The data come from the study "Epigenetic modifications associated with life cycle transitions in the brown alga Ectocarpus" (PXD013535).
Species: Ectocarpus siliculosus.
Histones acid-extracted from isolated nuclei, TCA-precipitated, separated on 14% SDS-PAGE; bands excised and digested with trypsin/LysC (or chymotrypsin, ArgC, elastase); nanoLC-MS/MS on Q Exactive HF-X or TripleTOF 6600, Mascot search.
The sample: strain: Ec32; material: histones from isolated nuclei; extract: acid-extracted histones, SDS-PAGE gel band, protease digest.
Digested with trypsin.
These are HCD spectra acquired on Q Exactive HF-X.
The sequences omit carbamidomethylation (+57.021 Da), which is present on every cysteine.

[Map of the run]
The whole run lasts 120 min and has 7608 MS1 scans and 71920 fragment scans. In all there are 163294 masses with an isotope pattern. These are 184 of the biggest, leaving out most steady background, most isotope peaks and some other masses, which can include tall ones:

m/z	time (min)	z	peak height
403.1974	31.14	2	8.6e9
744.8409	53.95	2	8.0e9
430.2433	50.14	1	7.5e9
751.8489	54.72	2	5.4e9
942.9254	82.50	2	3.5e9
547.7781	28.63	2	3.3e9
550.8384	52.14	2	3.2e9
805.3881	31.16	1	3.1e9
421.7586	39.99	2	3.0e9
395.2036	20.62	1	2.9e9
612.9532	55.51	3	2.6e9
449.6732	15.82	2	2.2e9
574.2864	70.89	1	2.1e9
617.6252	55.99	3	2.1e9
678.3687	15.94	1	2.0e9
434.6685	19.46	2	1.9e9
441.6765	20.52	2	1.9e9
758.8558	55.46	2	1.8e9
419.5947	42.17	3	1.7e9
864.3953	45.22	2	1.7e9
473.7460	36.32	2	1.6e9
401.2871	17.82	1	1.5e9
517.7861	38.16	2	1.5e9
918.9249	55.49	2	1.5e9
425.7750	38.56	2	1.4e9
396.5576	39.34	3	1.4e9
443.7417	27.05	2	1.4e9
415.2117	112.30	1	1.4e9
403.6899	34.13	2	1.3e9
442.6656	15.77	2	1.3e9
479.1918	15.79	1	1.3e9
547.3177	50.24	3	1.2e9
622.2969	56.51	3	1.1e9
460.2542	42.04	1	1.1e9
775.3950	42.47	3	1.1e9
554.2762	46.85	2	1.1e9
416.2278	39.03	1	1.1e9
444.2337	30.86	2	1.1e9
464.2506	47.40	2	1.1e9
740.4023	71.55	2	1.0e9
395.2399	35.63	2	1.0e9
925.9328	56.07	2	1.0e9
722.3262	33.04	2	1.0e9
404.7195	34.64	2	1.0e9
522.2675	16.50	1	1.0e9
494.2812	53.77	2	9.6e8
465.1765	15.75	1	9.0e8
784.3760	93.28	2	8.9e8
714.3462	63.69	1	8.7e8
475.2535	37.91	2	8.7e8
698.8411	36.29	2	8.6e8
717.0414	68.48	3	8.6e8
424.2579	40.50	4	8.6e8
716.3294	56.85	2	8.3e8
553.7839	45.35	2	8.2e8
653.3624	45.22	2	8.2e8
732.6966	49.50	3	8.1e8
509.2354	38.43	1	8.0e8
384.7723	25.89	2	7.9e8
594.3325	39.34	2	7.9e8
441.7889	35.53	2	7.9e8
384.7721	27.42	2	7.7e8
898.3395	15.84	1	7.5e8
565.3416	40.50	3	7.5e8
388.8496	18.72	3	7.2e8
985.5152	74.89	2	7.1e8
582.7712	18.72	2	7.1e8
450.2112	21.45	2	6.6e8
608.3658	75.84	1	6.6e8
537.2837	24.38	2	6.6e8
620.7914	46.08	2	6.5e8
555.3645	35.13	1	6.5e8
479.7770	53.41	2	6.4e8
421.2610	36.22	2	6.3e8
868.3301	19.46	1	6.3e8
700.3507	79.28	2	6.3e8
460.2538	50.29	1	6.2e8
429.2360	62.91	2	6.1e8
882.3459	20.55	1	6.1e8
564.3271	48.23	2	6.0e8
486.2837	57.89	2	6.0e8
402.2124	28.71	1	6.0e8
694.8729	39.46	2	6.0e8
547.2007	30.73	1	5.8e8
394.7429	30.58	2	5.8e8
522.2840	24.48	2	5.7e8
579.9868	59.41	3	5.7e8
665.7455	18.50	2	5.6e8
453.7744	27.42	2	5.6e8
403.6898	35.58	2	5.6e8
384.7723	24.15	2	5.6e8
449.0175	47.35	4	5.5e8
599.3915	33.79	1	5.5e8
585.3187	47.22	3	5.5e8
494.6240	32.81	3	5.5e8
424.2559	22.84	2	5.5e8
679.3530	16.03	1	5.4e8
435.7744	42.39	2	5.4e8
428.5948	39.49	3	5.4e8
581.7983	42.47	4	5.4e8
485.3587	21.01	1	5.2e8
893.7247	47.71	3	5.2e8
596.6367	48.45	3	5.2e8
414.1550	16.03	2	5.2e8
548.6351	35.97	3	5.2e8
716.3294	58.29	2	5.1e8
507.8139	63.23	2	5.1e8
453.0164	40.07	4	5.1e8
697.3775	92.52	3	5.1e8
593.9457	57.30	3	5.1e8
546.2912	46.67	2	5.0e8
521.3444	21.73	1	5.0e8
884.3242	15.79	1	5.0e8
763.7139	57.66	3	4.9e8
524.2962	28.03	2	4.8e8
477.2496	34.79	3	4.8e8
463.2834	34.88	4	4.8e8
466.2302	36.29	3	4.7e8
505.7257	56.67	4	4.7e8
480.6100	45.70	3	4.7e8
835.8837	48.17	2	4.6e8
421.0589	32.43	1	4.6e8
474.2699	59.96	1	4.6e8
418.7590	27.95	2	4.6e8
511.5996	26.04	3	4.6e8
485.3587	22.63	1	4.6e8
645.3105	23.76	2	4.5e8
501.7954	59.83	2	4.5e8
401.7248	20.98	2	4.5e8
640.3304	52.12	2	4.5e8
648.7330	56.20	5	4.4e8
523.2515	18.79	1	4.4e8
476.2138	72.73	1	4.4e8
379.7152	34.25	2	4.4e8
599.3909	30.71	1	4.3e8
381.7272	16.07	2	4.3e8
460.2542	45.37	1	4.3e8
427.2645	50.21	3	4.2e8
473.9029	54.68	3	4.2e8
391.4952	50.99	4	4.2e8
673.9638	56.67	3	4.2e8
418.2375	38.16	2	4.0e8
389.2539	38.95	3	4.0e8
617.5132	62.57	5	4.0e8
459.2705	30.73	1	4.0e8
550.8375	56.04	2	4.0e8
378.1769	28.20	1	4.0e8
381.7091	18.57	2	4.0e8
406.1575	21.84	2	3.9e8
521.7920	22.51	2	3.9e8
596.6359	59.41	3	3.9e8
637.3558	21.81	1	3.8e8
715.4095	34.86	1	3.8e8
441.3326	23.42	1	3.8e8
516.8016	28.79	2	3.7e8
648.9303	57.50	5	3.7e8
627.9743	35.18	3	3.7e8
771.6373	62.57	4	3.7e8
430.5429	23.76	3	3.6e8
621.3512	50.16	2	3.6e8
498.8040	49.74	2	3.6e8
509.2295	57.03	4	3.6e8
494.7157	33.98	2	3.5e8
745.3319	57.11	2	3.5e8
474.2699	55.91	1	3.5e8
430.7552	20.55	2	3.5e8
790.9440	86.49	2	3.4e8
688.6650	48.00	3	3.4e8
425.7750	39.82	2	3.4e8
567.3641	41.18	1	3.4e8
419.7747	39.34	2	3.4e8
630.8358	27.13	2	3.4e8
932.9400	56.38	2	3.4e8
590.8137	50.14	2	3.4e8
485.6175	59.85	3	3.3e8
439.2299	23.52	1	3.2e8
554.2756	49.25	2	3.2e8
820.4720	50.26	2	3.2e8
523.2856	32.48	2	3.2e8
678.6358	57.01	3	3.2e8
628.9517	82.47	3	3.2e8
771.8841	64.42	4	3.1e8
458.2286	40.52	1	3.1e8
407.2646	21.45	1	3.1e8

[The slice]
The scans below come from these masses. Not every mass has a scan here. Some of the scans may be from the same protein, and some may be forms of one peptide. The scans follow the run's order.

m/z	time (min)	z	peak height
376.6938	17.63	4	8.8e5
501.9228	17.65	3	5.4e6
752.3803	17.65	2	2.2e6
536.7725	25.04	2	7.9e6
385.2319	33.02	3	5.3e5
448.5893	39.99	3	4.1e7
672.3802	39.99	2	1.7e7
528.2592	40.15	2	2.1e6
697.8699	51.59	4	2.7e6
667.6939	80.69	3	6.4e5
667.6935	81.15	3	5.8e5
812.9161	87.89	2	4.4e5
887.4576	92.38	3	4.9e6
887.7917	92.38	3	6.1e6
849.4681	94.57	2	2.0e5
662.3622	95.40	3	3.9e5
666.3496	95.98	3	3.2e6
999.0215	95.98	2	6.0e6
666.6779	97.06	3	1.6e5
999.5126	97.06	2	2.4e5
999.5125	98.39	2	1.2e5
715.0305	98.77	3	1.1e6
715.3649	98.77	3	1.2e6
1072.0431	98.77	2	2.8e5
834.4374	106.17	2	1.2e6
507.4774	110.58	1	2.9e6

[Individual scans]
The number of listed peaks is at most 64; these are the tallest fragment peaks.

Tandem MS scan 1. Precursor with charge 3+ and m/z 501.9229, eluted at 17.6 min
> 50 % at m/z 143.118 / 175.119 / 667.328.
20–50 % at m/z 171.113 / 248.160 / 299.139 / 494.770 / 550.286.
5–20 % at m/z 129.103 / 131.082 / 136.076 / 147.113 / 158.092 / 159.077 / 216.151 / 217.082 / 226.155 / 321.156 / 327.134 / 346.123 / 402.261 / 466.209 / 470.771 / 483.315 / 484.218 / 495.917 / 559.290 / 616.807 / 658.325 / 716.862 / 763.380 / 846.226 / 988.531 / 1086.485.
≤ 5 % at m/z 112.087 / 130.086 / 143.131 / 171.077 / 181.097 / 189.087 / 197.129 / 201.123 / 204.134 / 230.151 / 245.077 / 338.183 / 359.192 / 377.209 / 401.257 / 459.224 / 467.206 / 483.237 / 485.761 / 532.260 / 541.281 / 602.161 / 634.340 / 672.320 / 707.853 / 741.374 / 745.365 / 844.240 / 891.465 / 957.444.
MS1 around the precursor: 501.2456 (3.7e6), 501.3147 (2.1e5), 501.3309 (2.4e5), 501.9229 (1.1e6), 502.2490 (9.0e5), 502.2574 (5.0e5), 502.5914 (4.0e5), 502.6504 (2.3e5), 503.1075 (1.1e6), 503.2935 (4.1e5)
Peaks accounted for:
147.113: y1
248.160: y2
634.340: y5
763.380: y6
988.531: y8
494.770: y8^2
559.290: y9^2
616.807: y10^2
667.328: y11^2
716.862: y12^2
171.113: b2
741.374: b7
129.103: y1-18
130.086: y1-17
230.151: y2-18
359.192: y3-18
485.761: y8-18^2
550.286: y9-18^2
658.325: y11-18^2
707.853: y12-18^2
143.118: a2
495.917: p-18^3
189.087: int. TD-28
201.123: int. VT
217.082: int. TD
226.155: int. PK
245.077: int. DE
346.123: int. TDE
Rank 1: AVTDEPKEKEETK - very strong, 99%

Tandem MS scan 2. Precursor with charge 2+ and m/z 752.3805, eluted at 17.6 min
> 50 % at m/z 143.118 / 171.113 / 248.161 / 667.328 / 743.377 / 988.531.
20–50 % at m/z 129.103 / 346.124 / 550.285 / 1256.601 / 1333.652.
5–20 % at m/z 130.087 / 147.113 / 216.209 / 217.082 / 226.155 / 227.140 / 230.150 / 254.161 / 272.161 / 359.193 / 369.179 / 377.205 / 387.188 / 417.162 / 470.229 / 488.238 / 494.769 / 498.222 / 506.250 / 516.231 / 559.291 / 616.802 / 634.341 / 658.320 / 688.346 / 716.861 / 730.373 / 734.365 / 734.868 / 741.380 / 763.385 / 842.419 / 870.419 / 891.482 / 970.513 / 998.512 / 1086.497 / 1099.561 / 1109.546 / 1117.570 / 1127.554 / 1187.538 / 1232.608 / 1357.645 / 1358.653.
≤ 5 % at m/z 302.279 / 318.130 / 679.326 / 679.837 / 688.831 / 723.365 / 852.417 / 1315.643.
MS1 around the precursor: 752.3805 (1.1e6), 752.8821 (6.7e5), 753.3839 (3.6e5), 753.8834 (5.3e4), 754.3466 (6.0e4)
The same neutral mass as scan 1, in a different charge state and at about the same time. The peaks in common include scan 1's y5, y6, y8, y8^2, y9^2, y10^2, y11^2 and y12^2.
Peaks accounted for:
147.113: y1
248.161: y2
377.205: y3
506.250: y4
634.341: y5
763.385: y6
891.482: y7
988.531: y8
494.769: y8^2
1117.570: y9
559.291: y9^2
1232.608: y10
616.802: y10^2
1333.652: y11
667.328: y11^2
716.861: y12^2
171.113: b2
272.161: b3
387.188: b4
516.231: b5
741.380: b7
870.419: b8
998.512: b9
1127.554: b10
1256.601: b11
1357.645: b12
679.326: b12^2
129.103: y1-18
130.087: y1-17
230.150: y2-18
359.193: y3-18
488.238: y4-18
970.513: y8-18
1099.561: y9-18
550.285: y9-18^2
1315.643: y11-18
658.320: y11-18^2
369.179: b4-18
498.222: b5-18
723.365: b7-18
852.417: b8-18
1109.546: b10-18
143.118: a2
743.377: p-18^2
217.082: int. TD
226.155: int. PK
346.124: int. TDE
1358.653: b12 M+1
Rank 1: AVTDEPKEKEETK - very strong, 99%

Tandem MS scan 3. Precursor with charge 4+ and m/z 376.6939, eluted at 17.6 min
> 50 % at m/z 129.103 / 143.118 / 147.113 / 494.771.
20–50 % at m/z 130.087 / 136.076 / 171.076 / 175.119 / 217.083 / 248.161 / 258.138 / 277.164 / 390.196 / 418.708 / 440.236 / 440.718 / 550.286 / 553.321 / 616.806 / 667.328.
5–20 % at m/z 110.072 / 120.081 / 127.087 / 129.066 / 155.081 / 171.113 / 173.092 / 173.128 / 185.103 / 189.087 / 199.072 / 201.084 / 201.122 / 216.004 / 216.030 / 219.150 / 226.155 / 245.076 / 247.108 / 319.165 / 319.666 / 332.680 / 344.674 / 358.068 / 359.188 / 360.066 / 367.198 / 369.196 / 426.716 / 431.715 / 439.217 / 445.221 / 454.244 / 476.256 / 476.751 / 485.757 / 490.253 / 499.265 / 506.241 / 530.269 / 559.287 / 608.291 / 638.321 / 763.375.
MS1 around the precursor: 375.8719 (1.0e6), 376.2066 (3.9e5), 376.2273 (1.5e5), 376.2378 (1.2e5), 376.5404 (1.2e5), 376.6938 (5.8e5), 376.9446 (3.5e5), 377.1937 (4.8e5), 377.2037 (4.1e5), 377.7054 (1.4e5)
Same neutral mass as scan 2, in a different charge state and at about the same time. Recurring here: scan 2's b2, y1, y2, y4, y8^2, y9^2, y10^2 and y11^2.
Peaks accounted for:
147.113: y1
248.161: y2
506.241: y4
494.771: y8^2
559.287: y9^2
616.806: y10^2
667.328: y11^2
445.221: y11^3
171.113: b2
129.103: y1-18
130.087: y1-17
550.286: y9-18^2
608.291: y10-17^2
143.118: a2
Rank 1: AVTDEPKEKEETK - very strong, 99%

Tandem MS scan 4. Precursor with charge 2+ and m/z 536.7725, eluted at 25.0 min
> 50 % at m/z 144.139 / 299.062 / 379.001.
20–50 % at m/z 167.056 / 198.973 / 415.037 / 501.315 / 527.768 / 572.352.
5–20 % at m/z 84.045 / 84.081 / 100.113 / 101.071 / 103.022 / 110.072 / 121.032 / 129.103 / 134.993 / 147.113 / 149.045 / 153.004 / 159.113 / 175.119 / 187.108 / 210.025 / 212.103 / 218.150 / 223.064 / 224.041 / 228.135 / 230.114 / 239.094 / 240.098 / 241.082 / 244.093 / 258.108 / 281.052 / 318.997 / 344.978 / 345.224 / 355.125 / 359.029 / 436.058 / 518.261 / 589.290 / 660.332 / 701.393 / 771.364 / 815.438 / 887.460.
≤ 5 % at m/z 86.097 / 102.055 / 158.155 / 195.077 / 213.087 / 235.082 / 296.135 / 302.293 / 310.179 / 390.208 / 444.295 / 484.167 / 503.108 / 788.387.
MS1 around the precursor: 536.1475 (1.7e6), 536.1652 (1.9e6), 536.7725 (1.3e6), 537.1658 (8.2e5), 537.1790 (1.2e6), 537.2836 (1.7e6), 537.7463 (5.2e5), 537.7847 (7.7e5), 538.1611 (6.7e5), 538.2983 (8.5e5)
Peaks accounted for:
175.119: y1
345.224: y3
444.295: y4
501.315: y5
572.352: y6
701.393: y7
815.438: y8
258.108: b2
240.098: b2-18
241.082: b2-17
355.125: b3-17
484.167: b4-17
101.071: a1
230.114: a2
527.768: p-18^2
228.135: int. AGV
84.045: Imm-E-18
102.055: Imm-E
Rank 1: QENEAGVAVR - very strong, 99%
Apparently also in the isolation window: SVVQAAGAGDAK, 2+, precursor 537.28. Ions: y1 147.113, b2 187.108, y2 218.150, y6 518.261, y7 589.290, y8 660.332, y9 788.387, y10 887.460

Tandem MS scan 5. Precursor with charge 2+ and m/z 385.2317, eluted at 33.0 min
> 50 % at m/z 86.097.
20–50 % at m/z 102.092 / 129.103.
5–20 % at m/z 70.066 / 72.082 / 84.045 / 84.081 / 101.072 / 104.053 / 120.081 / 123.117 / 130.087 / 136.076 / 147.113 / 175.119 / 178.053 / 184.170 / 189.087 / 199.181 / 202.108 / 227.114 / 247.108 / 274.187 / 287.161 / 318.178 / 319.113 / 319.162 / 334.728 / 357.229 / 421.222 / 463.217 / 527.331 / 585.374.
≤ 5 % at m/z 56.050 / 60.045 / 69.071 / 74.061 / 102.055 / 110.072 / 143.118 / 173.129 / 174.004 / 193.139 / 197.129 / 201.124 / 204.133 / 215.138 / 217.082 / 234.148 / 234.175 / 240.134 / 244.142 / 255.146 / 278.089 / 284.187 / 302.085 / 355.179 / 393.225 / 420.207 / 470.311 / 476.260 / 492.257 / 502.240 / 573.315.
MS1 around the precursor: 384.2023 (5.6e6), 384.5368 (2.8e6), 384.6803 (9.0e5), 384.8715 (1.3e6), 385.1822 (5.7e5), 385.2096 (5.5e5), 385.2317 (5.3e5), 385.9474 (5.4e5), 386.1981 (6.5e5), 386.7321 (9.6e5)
Peaks accounted for:
175.119: y1
470.311: y4
527.331: y5
255.146: y2-17
215.138: a2
70.066: Imm-P
72.082: Imm-V
84.045: Imm-E-18
86.097: Imm-L/I
102.055: Imm-E
Rank 1: LEGVVPR - weak, 45% or none of these - weak, 55%

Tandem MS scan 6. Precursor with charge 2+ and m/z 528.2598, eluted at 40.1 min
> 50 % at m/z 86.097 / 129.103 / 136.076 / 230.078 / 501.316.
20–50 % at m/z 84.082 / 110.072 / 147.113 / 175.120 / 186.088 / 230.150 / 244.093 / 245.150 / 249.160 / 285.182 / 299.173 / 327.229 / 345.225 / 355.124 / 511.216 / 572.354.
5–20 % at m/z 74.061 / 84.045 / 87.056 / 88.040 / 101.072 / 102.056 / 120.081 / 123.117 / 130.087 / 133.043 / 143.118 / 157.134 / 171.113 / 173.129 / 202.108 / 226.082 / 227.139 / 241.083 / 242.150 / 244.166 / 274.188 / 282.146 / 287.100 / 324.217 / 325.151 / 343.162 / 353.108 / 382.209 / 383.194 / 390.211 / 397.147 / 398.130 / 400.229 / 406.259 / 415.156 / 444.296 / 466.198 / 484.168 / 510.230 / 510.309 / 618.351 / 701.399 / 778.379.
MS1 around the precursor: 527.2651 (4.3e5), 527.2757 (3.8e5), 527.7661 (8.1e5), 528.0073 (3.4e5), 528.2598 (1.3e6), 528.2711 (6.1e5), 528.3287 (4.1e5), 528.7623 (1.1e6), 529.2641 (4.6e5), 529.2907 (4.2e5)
Against scan 4, this peptide measures about 17.03 Da lighter. Recurring here: scan 4's y1, y3, y4, y5, y6 and y7. Moved by the same mass: scan 4's b2 to 241.083.
Peaks accounted for:
175.120: y1
274.188: y2
345.225: y3
444.296: y4
501.316: y5
572.354: y6
701.399: y7
241.083: b2
355.124: b3
484.168: b4
84.045: a1
299.173: int. AGVA
87.056: Imm-N
101.072: Imm-Q
102.056: Imm-E
Rank 1: (pyro)-QENEAGVAVR - very strong, 99%

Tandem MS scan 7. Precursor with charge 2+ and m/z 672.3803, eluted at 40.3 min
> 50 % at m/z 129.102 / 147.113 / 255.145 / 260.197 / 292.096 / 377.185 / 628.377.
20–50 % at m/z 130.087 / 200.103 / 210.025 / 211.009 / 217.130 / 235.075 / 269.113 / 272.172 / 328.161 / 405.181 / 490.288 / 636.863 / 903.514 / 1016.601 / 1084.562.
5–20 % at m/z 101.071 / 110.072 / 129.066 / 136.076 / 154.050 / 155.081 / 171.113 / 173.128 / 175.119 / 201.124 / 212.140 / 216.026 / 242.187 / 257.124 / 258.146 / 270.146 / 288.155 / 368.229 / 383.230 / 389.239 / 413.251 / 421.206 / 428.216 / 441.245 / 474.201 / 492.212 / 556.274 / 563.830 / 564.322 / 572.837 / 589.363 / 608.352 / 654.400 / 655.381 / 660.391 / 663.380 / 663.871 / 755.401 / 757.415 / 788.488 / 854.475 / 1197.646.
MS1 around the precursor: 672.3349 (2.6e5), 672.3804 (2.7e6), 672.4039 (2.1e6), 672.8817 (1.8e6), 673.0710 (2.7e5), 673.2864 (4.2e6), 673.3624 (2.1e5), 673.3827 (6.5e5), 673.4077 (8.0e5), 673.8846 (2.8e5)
Peaks accounted for:
147.113: y1
260.197: y2
389.239: y3
490.288: y4
589.363: y5
660.391: y6
788.488: y7
903.514: y8
1016.601: y9
572.837: y10^2
608.352: y11^2
636.863: y12^2
129.066: b2
200.103: b3
328.161: b4
441.245: b5
556.274: b6
755.401: b8
854.475: b9
1084.562: b11
1197.646: b12
129.102: y1-18
130.087: y1-17
242.187: y2-18
563.830: y10-18^2
564.322: y10-17^2
101.071: a2
413.251: a5
663.380: p-18^2
663.871: p-17^2
171.113: int. AV
173.128: int. VT-28
201.124: int. VT
257.124: int. GAQ
428.216: int. AQLD
Rank 1: AGAQLDKAVTELK - very strong, 99%

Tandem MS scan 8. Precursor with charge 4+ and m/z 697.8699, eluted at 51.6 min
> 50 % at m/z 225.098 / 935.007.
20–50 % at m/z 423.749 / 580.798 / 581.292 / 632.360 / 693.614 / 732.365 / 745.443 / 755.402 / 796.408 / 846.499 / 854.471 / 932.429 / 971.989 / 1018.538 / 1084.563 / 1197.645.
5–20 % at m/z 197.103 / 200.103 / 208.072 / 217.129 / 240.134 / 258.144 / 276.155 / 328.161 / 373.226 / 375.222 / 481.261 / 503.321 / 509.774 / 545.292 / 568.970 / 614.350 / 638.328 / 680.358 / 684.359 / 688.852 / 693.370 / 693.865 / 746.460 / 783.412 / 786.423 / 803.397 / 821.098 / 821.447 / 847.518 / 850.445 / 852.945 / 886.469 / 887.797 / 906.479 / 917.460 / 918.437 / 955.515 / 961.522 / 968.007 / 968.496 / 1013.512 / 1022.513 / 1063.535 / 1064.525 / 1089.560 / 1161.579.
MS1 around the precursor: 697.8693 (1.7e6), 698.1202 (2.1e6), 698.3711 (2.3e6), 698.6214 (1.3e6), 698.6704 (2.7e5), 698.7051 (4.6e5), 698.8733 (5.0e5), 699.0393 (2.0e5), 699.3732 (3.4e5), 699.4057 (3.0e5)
Against scan 7, this peptide measures about 1444.70 Da heavier. Recurring here: that scan's b3, b4, b8, b9, b11 and b12.
Peaks accounted for:
276.155: y2
375.222: y3
503.321: y4
632.360: y5
745.443: y6
373.226: y6^2
846.499: y7
423.749: y7^2
961.522: y8
481.261: y8^2
1018.538: y9
509.774: y9^2
545.292: y10^2
638.328: y12^2
688.852: y13^2
732.365: y14^2
796.408: y15^2
852.945: y16^2
568.970: y16^3
968.007: y18^2
783.412: y22^3
821.098: y23^3
906.479: y26^3
200.103: b3
328.161: b4
684.359: b7
755.402: b8
854.471: b9
955.515: b10
1084.563: b11
1197.645: b12
850.445: b17^2
971.989: b20^2
1022.513: b21^2
258.144: y2-18
614.350: y5-18
1013.512: b21-18^2
693.370: p-18^4
693.614: p-17^4
693.865: p-17^4 M+1
Rank 1: AGAQLDKAVTELKSTGEAGDTIEKVEK - very strong, 99%

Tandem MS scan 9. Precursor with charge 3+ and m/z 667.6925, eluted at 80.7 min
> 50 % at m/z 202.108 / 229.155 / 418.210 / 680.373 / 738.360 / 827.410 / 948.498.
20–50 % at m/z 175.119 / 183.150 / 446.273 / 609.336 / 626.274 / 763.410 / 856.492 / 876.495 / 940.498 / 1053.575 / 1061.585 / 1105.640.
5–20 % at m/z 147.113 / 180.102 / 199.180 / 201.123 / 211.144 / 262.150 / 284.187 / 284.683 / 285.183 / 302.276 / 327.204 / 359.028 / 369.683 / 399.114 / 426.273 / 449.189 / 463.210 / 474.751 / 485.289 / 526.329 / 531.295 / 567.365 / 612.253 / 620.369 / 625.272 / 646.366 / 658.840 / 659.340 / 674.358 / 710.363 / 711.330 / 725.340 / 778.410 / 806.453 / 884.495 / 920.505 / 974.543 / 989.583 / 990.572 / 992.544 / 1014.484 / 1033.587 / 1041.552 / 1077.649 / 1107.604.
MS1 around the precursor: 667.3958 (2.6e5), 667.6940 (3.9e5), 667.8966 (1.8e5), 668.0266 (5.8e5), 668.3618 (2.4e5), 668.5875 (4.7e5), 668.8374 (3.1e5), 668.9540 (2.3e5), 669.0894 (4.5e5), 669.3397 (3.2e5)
Peaks accounted for:
175.119: y1
262.150: y2
446.273: y4
609.336: y5
680.373: y6
827.410: y7
940.498: y8
1053.575: y9
625.272: b5
738.360: b6
369.683: b6^2
418.210: b7^2
948.498: b8
474.751: b8^2
1061.585: b9
531.295: b9^2
778.410: b13^2
763.410: y7-64
876.495: y8-64
989.583: y9-64
884.495: b8-64
710.363: a6
920.505: a8
1033.587: a9
646.366: p-64^3
183.150: int. LP-28
201.123: int. LS
211.144: int. LP
Rank 1: M(ox)RYTGLPILLM(ox)AYALSR - very strong, 99%

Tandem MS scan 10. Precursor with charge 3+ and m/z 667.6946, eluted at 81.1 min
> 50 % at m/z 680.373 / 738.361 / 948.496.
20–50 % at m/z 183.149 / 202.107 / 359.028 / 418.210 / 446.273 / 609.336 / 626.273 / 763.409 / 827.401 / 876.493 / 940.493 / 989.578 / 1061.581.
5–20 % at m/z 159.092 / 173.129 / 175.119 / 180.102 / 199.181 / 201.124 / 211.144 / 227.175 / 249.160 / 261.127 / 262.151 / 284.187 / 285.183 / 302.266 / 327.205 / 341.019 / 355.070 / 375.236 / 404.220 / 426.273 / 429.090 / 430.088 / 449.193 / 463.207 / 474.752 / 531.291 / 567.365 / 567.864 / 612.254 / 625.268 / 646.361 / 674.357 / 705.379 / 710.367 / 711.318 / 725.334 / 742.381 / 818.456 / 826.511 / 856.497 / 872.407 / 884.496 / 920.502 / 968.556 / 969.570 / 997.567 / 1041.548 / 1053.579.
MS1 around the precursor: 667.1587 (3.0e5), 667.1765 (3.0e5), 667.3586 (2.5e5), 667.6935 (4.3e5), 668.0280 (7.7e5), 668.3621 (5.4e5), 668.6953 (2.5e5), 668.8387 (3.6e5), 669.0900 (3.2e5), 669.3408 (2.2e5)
Same precursor as scan 9 and at about the same time. Recurring here: that scan's y1, y2, y4, y5, y6, y7, y8 and y9.
Peaks accounted for:
175.119: y1
262.151: y2
375.236: y3
446.273: y4
609.336: y5
680.373: y6
827.401: y7
940.493: y8
1053.579: y9
738.361: b6
418.210: b7^2
948.496: b8
474.752: b8^2
1061.581: b9
531.291: b9^2
763.409: y7-64
876.493: y8-64
989.578: y9-64
449.193: b3-18
674.357: b6-64
884.496: b8-64
710.367: a6
920.502: a8
646.361: p-64^3
173.129: int. LS-28
183.149: int. LP-28
199.181: int. IL-28
201.124: int. LS
211.144: int. LP
227.175: int. IL
261.127: int. LM(ox)
Rank 1: M(ox)RYTGLPILLM(ox)AYALSR - very strong, 99%

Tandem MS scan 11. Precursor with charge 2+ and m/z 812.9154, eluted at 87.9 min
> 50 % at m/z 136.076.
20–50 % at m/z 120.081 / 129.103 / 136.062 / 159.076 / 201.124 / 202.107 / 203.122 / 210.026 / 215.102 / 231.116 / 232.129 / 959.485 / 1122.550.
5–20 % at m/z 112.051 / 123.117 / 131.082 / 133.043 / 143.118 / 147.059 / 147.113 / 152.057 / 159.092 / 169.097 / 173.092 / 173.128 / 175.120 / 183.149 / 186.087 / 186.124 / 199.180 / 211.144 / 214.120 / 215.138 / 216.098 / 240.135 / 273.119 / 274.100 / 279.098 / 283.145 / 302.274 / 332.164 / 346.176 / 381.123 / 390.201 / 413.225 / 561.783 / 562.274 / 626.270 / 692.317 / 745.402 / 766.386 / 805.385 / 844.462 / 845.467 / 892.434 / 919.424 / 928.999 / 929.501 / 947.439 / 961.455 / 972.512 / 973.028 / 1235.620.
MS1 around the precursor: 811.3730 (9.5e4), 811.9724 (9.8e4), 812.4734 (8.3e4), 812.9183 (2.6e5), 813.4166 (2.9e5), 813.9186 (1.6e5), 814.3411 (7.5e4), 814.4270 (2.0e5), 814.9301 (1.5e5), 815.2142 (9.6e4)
Peaks accounted for:
232.129: y2
390.201: y4
231.116: b2
332.164: b3
745.402: b7
844.462: b8
959.485: b9
1122.550: b10
561.783: b10^2
1235.620: b11
214.120: y2-18
215.102: y2-17
413.225: b4-18
203.122: a2
273.119: int. SAN
136.076: Imm-Y
Rank 1: MVTVKDAVDYISANV - very strong, 99%

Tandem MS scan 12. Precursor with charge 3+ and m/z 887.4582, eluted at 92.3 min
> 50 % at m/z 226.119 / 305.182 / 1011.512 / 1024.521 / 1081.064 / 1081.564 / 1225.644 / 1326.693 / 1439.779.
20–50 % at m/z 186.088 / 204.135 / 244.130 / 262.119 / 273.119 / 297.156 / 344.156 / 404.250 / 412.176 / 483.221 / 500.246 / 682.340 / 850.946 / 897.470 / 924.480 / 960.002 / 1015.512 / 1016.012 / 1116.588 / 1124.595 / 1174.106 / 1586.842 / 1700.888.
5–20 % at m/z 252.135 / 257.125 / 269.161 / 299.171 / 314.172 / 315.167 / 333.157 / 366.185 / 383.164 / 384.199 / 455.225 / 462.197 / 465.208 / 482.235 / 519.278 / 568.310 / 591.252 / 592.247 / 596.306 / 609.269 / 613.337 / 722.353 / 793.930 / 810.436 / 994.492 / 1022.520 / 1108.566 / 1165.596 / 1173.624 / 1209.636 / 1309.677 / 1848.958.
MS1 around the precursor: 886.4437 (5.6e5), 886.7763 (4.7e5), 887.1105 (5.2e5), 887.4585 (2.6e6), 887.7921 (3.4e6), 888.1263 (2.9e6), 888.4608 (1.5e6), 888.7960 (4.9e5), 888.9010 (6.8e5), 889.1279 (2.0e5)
Peaks accounted for:
204.135: y2
305.182: y3
404.250: y4
519.278: y5
682.340: y6
810.436: y7
897.470: y8
1011.512: y9
1124.595: y10
1225.644: y11
1326.693: y12
1439.779: y13
1586.842: y14
793.930: y14^2
1700.888: y15
850.946: y15^2
924.480: y16^2
960.002: y17^2
1024.521: y18^2
1081.064: y19^2
1116.588: y20^2
244.130: b3
315.167: b4
500.246: b6
613.337: b7
333.157: y6-17^2
994.492: y9-17
1309.677: y12-17
1015.512: y18-18^2
1016.012: y18-17^2
226.119: b3-18
297.156: b4-18
482.235: b6-18
483.221: b6-17
596.306: b7-17
186.088: int. AN
257.125: int. ANA
262.119: int. FN
273.119: int. SAN
299.171: int. NAI
314.172: int. AIE
344.156: int. SANA
462.197: int. EAFN
1081.564: y19^2 M+1
Rank 1: GVSANAIEAFNFLTTLNSKYDVTGK - very strong, 99%

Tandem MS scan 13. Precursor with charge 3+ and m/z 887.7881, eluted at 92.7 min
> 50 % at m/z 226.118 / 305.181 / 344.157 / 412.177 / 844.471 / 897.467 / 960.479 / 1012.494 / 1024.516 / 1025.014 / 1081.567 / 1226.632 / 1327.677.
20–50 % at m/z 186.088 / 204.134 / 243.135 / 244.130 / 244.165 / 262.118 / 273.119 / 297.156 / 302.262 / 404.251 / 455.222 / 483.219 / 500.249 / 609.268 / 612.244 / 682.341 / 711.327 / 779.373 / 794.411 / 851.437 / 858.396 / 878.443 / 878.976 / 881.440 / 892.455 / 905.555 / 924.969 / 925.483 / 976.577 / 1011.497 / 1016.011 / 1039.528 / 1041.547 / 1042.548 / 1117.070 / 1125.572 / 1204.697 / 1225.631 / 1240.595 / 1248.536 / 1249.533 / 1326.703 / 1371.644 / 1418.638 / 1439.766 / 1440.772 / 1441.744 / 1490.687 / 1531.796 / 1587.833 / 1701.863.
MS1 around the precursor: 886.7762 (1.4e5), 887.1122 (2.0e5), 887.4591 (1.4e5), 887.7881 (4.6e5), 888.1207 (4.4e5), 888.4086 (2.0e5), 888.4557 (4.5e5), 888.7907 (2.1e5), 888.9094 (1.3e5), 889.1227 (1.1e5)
Relative to scan 12, the neutral mass is about 0.99 Da heavier. The peaks in common include scan 12's b3, b6, y2, y3, y4, y6 and y8. Shifted by that mass: scan 12's y9 to 1012.494, y10 to 1125.572, y11 to 1226.632, y12 to 1327.677, y13 to 1440.772.
Peaks accounted for:
204.134: y2
305.181: y3
404.251: y4
682.341: y6
897.467: y8
1012.494: y9
1125.572: y10
1226.632: y11
1327.677: y12
1440.772: y13
1587.833: y14
794.411: y14^2
1701.863: y15
851.437: y15^2
924.969: y16^2
1025.014: y18^2
1081.567: y19^2
1117.070: y20^2
244.130: b3
500.249: b6
960.479: b10
1016.011: y18-18^2
226.118: b3-18
297.156: b4-18
412.177: b5-17
483.219: b6-17
186.088: int. AN
243.135: int. IE
262.118: int. FN
273.119: int. SAN
344.157: int. SANA
Rank 1: GVSANAIEAFNFLTTLN(deam)SKYDVTGK - very strong, 99%

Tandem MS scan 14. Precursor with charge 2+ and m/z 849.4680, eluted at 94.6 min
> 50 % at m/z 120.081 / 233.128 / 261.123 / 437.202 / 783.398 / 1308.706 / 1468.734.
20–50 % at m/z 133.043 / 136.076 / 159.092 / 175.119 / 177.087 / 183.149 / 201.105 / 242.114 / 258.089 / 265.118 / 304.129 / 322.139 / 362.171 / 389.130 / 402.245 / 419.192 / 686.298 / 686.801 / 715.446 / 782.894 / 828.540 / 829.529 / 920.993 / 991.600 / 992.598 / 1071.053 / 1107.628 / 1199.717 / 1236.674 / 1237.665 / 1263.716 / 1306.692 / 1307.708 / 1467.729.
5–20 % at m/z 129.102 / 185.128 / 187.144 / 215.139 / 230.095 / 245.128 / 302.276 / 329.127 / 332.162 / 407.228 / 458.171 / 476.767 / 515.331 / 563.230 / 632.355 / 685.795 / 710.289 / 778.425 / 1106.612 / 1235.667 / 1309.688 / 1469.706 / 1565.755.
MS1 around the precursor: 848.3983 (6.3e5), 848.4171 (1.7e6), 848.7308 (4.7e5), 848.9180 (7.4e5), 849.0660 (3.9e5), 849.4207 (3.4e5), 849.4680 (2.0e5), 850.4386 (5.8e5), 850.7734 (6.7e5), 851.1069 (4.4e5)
Peaks accounted for:
175.119: y1
1263.716: y11
632.355: y11^2
265.118: b2
322.139: b3
1199.717: y11-64
304.129: b3-18
136.076: Imm-Y
Rank 1: YTGLPILLM(ox)AYALSR - weak, 40% or none of these - weak, 60%

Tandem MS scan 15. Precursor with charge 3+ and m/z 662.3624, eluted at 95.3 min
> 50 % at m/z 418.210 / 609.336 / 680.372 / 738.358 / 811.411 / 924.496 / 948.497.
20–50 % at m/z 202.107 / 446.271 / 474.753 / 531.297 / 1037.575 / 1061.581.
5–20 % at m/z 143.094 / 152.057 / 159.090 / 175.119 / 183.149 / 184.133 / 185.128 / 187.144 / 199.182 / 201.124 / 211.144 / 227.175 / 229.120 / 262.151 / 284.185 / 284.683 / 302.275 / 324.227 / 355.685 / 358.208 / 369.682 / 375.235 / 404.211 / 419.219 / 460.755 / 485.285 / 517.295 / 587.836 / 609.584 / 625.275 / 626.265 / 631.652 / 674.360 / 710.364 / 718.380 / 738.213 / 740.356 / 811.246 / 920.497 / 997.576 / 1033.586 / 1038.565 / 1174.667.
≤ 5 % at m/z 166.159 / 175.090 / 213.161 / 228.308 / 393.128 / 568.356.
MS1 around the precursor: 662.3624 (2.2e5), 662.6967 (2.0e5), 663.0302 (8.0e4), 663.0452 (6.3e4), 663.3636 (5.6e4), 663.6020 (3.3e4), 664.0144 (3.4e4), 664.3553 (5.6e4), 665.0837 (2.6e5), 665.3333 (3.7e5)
Compared with scan 9, the neutral mass is about 15.99 Da lighter. The peaks in common include scan 9's b8^2, b9, b9^2, y1, y2, y4, y5 and y6. Moved by the same mass: that scan's y7 to 811.411, y8 to 924.496, y9 to 1037.575.
Peaks accounted for:
175.119: y1
262.151: y2
375.235: y3
446.271: y4
609.336: y5
680.372: y6
811.411: y7
924.496: y8
1037.575: y9
625.275: b5
738.358: b6
369.682: b6^2
418.210: b7^2
948.497: b8
474.753: b8^2
1061.581: b9
531.297: b9^2
1174.667: b10
587.836: b10^2
358.208: y3-17
674.360: b6-64
997.576: b9-64
710.364: a6
920.497: a8
1033.586: a9
183.149: int. LP-28
185.128: int. AL
199.182: int. IL-28
201.124: int. LS
211.144: int. LP
227.175: int. IL
324.227: int. LPI
568.356: int. PILLM
Rank 1: M(ox)RYTGLPILLMAYALSR - very strong, 99%

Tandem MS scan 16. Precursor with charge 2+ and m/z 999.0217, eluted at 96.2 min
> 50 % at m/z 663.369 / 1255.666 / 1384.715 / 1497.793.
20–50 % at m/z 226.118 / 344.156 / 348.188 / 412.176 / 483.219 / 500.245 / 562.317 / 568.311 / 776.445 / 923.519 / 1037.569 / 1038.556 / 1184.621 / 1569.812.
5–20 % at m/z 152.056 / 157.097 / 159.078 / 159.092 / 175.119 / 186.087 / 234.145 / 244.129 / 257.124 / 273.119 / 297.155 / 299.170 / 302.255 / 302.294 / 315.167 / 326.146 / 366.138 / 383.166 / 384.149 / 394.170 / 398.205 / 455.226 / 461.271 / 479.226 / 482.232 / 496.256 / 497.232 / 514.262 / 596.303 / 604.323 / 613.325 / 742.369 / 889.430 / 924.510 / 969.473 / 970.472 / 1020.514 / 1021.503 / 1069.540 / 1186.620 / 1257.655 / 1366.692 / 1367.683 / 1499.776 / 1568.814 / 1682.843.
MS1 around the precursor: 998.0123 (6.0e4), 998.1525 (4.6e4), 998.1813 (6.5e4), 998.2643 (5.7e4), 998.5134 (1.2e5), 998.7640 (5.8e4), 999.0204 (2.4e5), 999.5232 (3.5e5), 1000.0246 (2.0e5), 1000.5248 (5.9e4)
Compared with scan 12, this peptide measures about 663.32 Da lighter. Recurring here: that scan's b3, b4, b6 and b7. Moved by the same mass: that scan's y8 to 234.145 (y2 here), y9 to 348.188 (y3 here), y10 to 461.271 (y4 here), y11 to 562.317 (y5 here), y12 to 663.369 (y6 here).
Peaks accounted for:
234.145: y2
348.188: y3
461.271: y4
562.317: y5
663.369: y6
776.445: y7
923.519: y8
1037.569: y9
1184.621: y10
1255.666: y11
1384.715: y12
1497.793: y13
1568.814: y14
1682.843: y15
157.097: b2
244.129: b3
315.167: b4
500.245: b6
613.325: b7
742.369: b8
1366.692: y12-18
1367.683: y12-17
226.118: b3-18
297.155: b4-18
412.176: b5-17
482.232: b6-18
483.219: b6-17
596.303: b7-17
159.078: int. SA
186.087: int. AN
257.124: int. ANA
273.119: int. SAN
299.170: int. NAI
344.156: int. SANA
1569.812: y14 M+1
Rank 1: GVSANAIEAFNFLTTLNSK - very strong, 99%

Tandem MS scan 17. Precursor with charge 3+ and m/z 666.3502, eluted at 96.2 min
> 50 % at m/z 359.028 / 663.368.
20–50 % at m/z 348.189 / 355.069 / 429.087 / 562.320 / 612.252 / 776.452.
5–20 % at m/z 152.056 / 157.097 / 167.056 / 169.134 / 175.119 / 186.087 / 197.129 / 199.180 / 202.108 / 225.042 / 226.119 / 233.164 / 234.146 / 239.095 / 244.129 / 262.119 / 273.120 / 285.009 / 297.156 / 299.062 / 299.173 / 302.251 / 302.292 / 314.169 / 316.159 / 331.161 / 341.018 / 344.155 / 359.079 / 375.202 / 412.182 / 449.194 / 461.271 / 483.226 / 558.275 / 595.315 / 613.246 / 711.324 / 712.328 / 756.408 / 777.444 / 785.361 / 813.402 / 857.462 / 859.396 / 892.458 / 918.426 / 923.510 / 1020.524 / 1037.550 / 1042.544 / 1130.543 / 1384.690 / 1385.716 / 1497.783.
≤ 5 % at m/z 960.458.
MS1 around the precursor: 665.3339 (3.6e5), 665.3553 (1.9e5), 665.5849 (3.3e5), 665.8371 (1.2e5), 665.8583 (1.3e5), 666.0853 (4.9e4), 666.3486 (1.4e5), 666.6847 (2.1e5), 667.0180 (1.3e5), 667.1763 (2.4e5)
The same neutral mass as scan 16, at another charge and at about the same time. Recurring here: that scan's y4, y5, y6, y7, y8, y9, y12 and y13.
Peaks accounted for:
234.146: y2
348.189: y3
461.271: y4
562.320: y5
663.368: y6
776.452: y7
923.510: y8
1037.550: y9
1384.690: y12
1497.783: y13
157.097: b2
244.129: b3
813.402: b9
331.161: y3-17
1020.524: y9-17
226.119: b3-18
297.156: b4-18
412.182: b5-17
483.226: b6-17
595.315: b7-18
273.120: int. SAN
299.173: int. NAI
314.169: int. AIE
344.155: int. SANA
375.202: int. NFL
Rank 1: GVSANAIEAFNFLTTLNSK - very strong, 99%

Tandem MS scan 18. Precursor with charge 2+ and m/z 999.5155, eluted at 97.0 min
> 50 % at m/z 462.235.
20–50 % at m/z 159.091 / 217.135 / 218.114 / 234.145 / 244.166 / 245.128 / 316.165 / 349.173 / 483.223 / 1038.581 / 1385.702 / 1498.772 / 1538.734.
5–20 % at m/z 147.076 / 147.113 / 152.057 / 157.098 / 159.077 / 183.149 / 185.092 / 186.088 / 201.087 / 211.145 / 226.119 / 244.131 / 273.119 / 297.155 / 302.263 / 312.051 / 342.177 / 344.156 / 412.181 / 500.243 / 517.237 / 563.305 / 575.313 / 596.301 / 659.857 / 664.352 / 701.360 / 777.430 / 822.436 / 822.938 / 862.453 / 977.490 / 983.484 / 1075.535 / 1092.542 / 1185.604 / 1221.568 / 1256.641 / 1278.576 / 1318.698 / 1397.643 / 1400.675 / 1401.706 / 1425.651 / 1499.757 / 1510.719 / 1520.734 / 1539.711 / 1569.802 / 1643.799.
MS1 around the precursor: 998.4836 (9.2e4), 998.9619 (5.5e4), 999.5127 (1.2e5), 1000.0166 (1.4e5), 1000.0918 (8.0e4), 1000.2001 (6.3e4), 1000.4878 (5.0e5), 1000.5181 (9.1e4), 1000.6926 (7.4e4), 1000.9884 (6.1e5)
Compared with scan 16, this peptide measures about 0.99 Da heavier. Shared peaks include scan 16's b2, b3, b6 and y2. Shifted by that mass: that scan's y3 to 349.173, y5 to 563.305, y6 to 664.352, y7 to 777.430, y10 to 1185.604.
Peaks accounted for:
147.113: y1
234.145: y2
349.173: y3
563.305: y5
664.352: y6
777.430: y7
1185.604: y10
1256.641: y11
1385.702: y12
1498.772: y13
1569.802: y14
157.098: b2
244.131: b3
500.243: b6
1221.568: b12
226.119: b3-18
297.155: b4-18
412.181: b5-17
483.223: b6-17
596.301: b7-17
273.119: int. SAN
344.156: int. SANA
Rank 1: GVSANAIEAFNFLTTLN(deam)SK - very strong, 99%

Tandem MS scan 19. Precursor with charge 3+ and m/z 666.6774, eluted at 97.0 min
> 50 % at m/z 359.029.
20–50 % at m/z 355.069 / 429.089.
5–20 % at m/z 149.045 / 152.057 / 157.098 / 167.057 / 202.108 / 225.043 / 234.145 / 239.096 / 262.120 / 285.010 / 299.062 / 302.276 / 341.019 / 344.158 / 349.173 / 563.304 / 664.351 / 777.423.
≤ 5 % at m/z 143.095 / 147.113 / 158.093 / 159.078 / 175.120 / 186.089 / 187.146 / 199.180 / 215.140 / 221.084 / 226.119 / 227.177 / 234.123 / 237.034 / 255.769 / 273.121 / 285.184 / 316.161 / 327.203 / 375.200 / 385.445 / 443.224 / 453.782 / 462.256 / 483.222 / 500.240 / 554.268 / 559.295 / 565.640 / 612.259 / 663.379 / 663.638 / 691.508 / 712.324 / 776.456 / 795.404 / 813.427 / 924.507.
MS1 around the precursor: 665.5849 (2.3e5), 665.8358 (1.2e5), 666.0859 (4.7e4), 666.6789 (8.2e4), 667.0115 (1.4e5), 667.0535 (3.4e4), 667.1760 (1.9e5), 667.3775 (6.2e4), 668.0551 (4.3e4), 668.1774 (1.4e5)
Same neutral mass as scan 18, in a different charge state and at about the same time. Shared peaks include that scan's b2, y1, y2, y3, y5 and y6.
Peaks accounted for:
147.113: y1
234.145: y2
349.173: y3
462.256: y4
563.304: y5
664.351: y6
924.507: y8
157.098: b2
226.119: b3-18
483.222: b6-17
795.404: b9-18
273.121: int. SAN
344.158: int. SANA
Rank 1: GVSANAIEAFNFLTTLN(deam)SK - very strong, 99%

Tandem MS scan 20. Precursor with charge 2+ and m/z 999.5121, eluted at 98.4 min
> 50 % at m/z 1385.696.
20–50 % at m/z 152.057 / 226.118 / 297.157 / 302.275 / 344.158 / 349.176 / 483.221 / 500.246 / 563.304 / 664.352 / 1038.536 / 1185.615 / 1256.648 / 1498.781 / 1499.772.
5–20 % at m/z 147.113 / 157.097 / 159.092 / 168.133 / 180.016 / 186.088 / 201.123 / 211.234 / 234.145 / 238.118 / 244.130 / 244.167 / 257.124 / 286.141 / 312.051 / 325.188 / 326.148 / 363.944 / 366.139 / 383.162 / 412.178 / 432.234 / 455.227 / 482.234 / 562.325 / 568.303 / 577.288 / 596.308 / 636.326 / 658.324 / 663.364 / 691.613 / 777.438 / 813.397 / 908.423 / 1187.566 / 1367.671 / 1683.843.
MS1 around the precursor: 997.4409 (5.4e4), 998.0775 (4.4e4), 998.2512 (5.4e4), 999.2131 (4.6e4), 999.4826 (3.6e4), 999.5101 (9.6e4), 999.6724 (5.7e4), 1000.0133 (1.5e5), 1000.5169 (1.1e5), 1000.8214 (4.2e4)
Same neutral mass as scan 19, in a different charge state. Recurring here: scan 19's b2, y1, y2, y3, y5 and y6.
Peaks accounted for:
147.113: y1
234.145: y2
349.176: y3
563.304: y5
664.352: y6
777.438: y7
1038.536: y9
1185.615: y10
1256.648: y11
1385.696: y12
1498.781: y13
1683.843: y15
157.097: b2
244.130: b3
500.246: b6
1367.671: y12-18
226.118: b3-18
297.157: b4-18
412.178: b5-17
482.234: b6-18
483.221: b6-17
596.308: b7-17
186.088: int. AN
257.124: int. ANA
344.158: int. SANA
1499.772: y13 M+1
Rank 1: GVSANAIEAFNFLTTLN(deam)SK - very strong, 99%

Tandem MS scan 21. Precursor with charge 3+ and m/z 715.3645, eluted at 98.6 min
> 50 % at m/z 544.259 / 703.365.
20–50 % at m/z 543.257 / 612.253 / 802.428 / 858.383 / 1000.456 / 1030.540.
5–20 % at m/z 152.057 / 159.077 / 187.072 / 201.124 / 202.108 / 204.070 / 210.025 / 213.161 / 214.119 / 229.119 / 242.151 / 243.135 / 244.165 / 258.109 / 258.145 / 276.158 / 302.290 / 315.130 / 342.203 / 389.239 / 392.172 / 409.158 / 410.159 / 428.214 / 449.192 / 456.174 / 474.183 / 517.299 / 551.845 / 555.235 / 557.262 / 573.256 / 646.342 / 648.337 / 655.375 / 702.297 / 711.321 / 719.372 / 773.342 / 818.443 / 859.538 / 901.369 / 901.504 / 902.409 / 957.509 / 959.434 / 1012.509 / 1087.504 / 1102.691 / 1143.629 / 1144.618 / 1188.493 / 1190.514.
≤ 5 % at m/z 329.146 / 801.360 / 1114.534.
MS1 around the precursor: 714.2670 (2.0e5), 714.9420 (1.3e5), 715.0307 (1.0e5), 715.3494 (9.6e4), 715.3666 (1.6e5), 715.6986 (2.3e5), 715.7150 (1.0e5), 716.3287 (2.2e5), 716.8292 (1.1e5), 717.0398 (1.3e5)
Peaks accounted for:
276.158: y2
389.239: y3
517.299: y4
646.342: y5
703.365: y6
802.428: y7
901.504: y8
1030.540: y9
1143.629: y10
187.072: b2
258.109: b3
474.183: b5
573.256: b6
702.297: b7
773.342: b8
1000.456: b10
258.145: y2-18
456.174: b5-18
555.235: b6-18
159.077: a2
315.130: int. GEQ
329.146: int. EAQ
342.203: int. VIE
428.214: int. VEAQ
Rank 1: ADASEVEAQVIEVVGEQLEK isolated at M+1 - very strong, 99%

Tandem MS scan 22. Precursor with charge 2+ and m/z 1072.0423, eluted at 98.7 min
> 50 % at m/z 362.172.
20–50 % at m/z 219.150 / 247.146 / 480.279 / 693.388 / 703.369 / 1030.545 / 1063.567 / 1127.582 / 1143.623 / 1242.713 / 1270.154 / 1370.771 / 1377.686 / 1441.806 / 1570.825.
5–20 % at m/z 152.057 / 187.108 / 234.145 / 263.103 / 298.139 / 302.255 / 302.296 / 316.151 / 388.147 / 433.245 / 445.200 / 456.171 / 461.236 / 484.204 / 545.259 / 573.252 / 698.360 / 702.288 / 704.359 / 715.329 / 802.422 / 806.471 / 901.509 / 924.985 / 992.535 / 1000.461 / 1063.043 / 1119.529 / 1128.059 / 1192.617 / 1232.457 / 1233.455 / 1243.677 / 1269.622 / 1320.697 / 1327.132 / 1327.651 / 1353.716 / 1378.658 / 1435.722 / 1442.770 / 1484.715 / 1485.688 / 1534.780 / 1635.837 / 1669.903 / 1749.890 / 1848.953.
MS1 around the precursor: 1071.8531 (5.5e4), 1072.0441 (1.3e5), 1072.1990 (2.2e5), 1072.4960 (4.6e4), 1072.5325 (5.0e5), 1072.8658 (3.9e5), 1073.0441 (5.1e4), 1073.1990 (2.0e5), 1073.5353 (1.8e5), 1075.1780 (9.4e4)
Peaks accounted for:
703.369: y6
802.422: y7
901.509: y8
1030.545: y9
1143.623: y10
1242.713: y11
1370.771: y12
1441.806: y13
1570.825: y14
1669.903: y15
573.252: b6
702.288: b7
1000.461: b10
1353.716: y12-17
456.171: b5-18
545.259: a6
1063.043: p-18^2
298.139: int. SEV-18
316.151: int. SEV
Rank 1: ADASEVEAQVIEVVGEQLEK - very strong, 99%

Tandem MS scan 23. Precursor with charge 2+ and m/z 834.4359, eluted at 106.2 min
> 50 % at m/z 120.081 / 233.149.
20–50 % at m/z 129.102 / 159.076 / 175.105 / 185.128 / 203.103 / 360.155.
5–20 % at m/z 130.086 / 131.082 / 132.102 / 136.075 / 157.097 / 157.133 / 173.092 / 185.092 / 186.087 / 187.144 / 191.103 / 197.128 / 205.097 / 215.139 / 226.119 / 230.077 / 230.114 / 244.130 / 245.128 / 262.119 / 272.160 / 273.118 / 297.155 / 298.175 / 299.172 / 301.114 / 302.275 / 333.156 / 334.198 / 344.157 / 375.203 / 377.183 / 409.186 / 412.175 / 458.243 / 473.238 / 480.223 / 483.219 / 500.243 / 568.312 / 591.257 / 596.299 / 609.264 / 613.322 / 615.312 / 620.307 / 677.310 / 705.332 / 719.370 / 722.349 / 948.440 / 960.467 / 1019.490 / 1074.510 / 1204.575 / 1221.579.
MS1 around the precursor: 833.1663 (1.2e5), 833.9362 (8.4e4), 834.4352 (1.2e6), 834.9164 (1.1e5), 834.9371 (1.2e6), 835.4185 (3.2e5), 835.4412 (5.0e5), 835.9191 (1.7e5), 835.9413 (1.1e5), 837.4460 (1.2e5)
Compared with scan 17, the neutral mass is about 329.17 Da lighter. The peaks in common include scan 17's b2 and b3. Shifted by that mass: scan 17's y4 to 132.102 (y1 here), y5 to 233.149 (y2 here), y6 to 334.198 (y3 here).
Peaks accounted for:
132.102: y1
233.149: y2
334.198: y3
157.097: b2
244.130: b3
500.243: b6
613.322: b7
960.467: b10
1074.510: b11
1221.579: b12
215.139: y2-18
226.119: b3-18
297.155: b4-18
412.175: b5-17
483.219: b6-17
596.299: b7-17
1204.575: b12-17
129.102: a2
131.082: int. SA-28
157.133: int. AI-28
159.076: int. SA
175.105: int. TT-28
185.092: int. TT-18
185.128: int. AI
186.087: int. AN
203.103: int. TT
262.119: int. FN
273.118: int. SAN
299.172: int. NAI
333.156: int. AFN
344.157: int. SANA
375.203: int. NFL
409.186: int. FNF
480.223: int. AFNF
120.081: Imm-F
Rank 1: GVSANAIEAFNFLTTL - very strong, 99%

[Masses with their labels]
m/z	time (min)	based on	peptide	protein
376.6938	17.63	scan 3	AVTDEPKEKEETK	Uncharacterized protein (D7G2F4)
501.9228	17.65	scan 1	AVTDEPKEKEETK	Uncharacterized protein (D7G2F4)
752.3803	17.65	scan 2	AVTDEPKEKEETK	Uncharacterized protein (D7G2F4)
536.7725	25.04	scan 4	QENEAGVAVR	Uncharacterized protein (D7G2F4)
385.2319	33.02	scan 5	LEGVVPR (only a guess)	Uncharacterized protein (D7FZG2), if the peptide is right
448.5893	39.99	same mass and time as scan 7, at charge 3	AGAQLDKAVTELK	Uncharacterized protein (D7G2F4)
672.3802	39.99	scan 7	AGAQLDKAVTELK	Uncharacterized protein (D7G2F4)
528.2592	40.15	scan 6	(pyro)-QENEAGVAVR	Uncharacterized protein (D7G2F4)
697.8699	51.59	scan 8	AGAQLDKAVTELKSTGEAGDTIEKVEK	Uncharacterized protein (D7G2F4)
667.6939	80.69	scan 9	M(ox)RYTGLPILLM(ox)AYALSR	Uncharacterized protein (D7FZG2)
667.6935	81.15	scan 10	M(ox)RYTGLPILLM(ox)AYALSR	Uncharacterized protein (D7FZG2)
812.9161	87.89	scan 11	MVTVKDAVDYISANV	ACP
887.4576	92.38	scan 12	GVSANAIEAFNFLTTLNSKYDVTGK	Uncharacterized protein (D7G2F4)
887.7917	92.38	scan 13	GVSANAIEAFNFLTTLN(deam)SKYDVTGK	Uncharacterized protein (D7G2F4)
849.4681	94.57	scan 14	YTGLPILLM(ox)AYALSR (only a guess)	Uncharacterized protein (D7FZG2), if the peptide is right
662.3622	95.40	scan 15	M(ox)RYTGLPILLMAYALSR	Uncharacterized protein (D7FZG2)
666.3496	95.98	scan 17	GVSANAIEAFNFLTTLNSK	Uncharacterized protein (D7G2F4)
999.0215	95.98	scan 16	GVSANAIEAFNFLTTLNSK	Uncharacterized protein (D7G2F4)
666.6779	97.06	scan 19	GVSANAIEAFNFLTTLN(deam)SK	Uncharacterized protein (D7G2F4)
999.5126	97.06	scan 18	GVSANAIEAFNFLTTLN(deam)SK	Uncharacterized protein (D7G2F4)
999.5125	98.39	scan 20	GVSANAIEAFNFLTTLN(deam)SK	Uncharacterized protein (D7G2F4)
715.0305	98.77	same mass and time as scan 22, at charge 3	ADASEVEAQVIEVVGEQLEK	ACP
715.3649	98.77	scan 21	ADASEVEAQVIEVVGEQLEK isolated at M+1	ACP
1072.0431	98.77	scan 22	ADASEVEAQVIEVVGEQLEK	ACP
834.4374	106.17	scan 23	GVSANAIEAFNFLTTL	Uncharacterized protein (D7G2F4)
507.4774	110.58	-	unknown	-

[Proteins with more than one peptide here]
- Scans 1, 2, 3, 4, 6, 7, 8, 12, 13, 16, 17, 18, 19, 20 and 23: 7 peptides of Uncharacterized protein (Esi_0474_0004, D7G2F4). These scans cover residues 2-14 and 60-121 of its 187 residues.
- Scans 11, 21 and 22: 2 peptides of Acyl carrier protein (ACP, D7FUM5). These scans cover residues 2-21 and 65-79 of its 79 residues.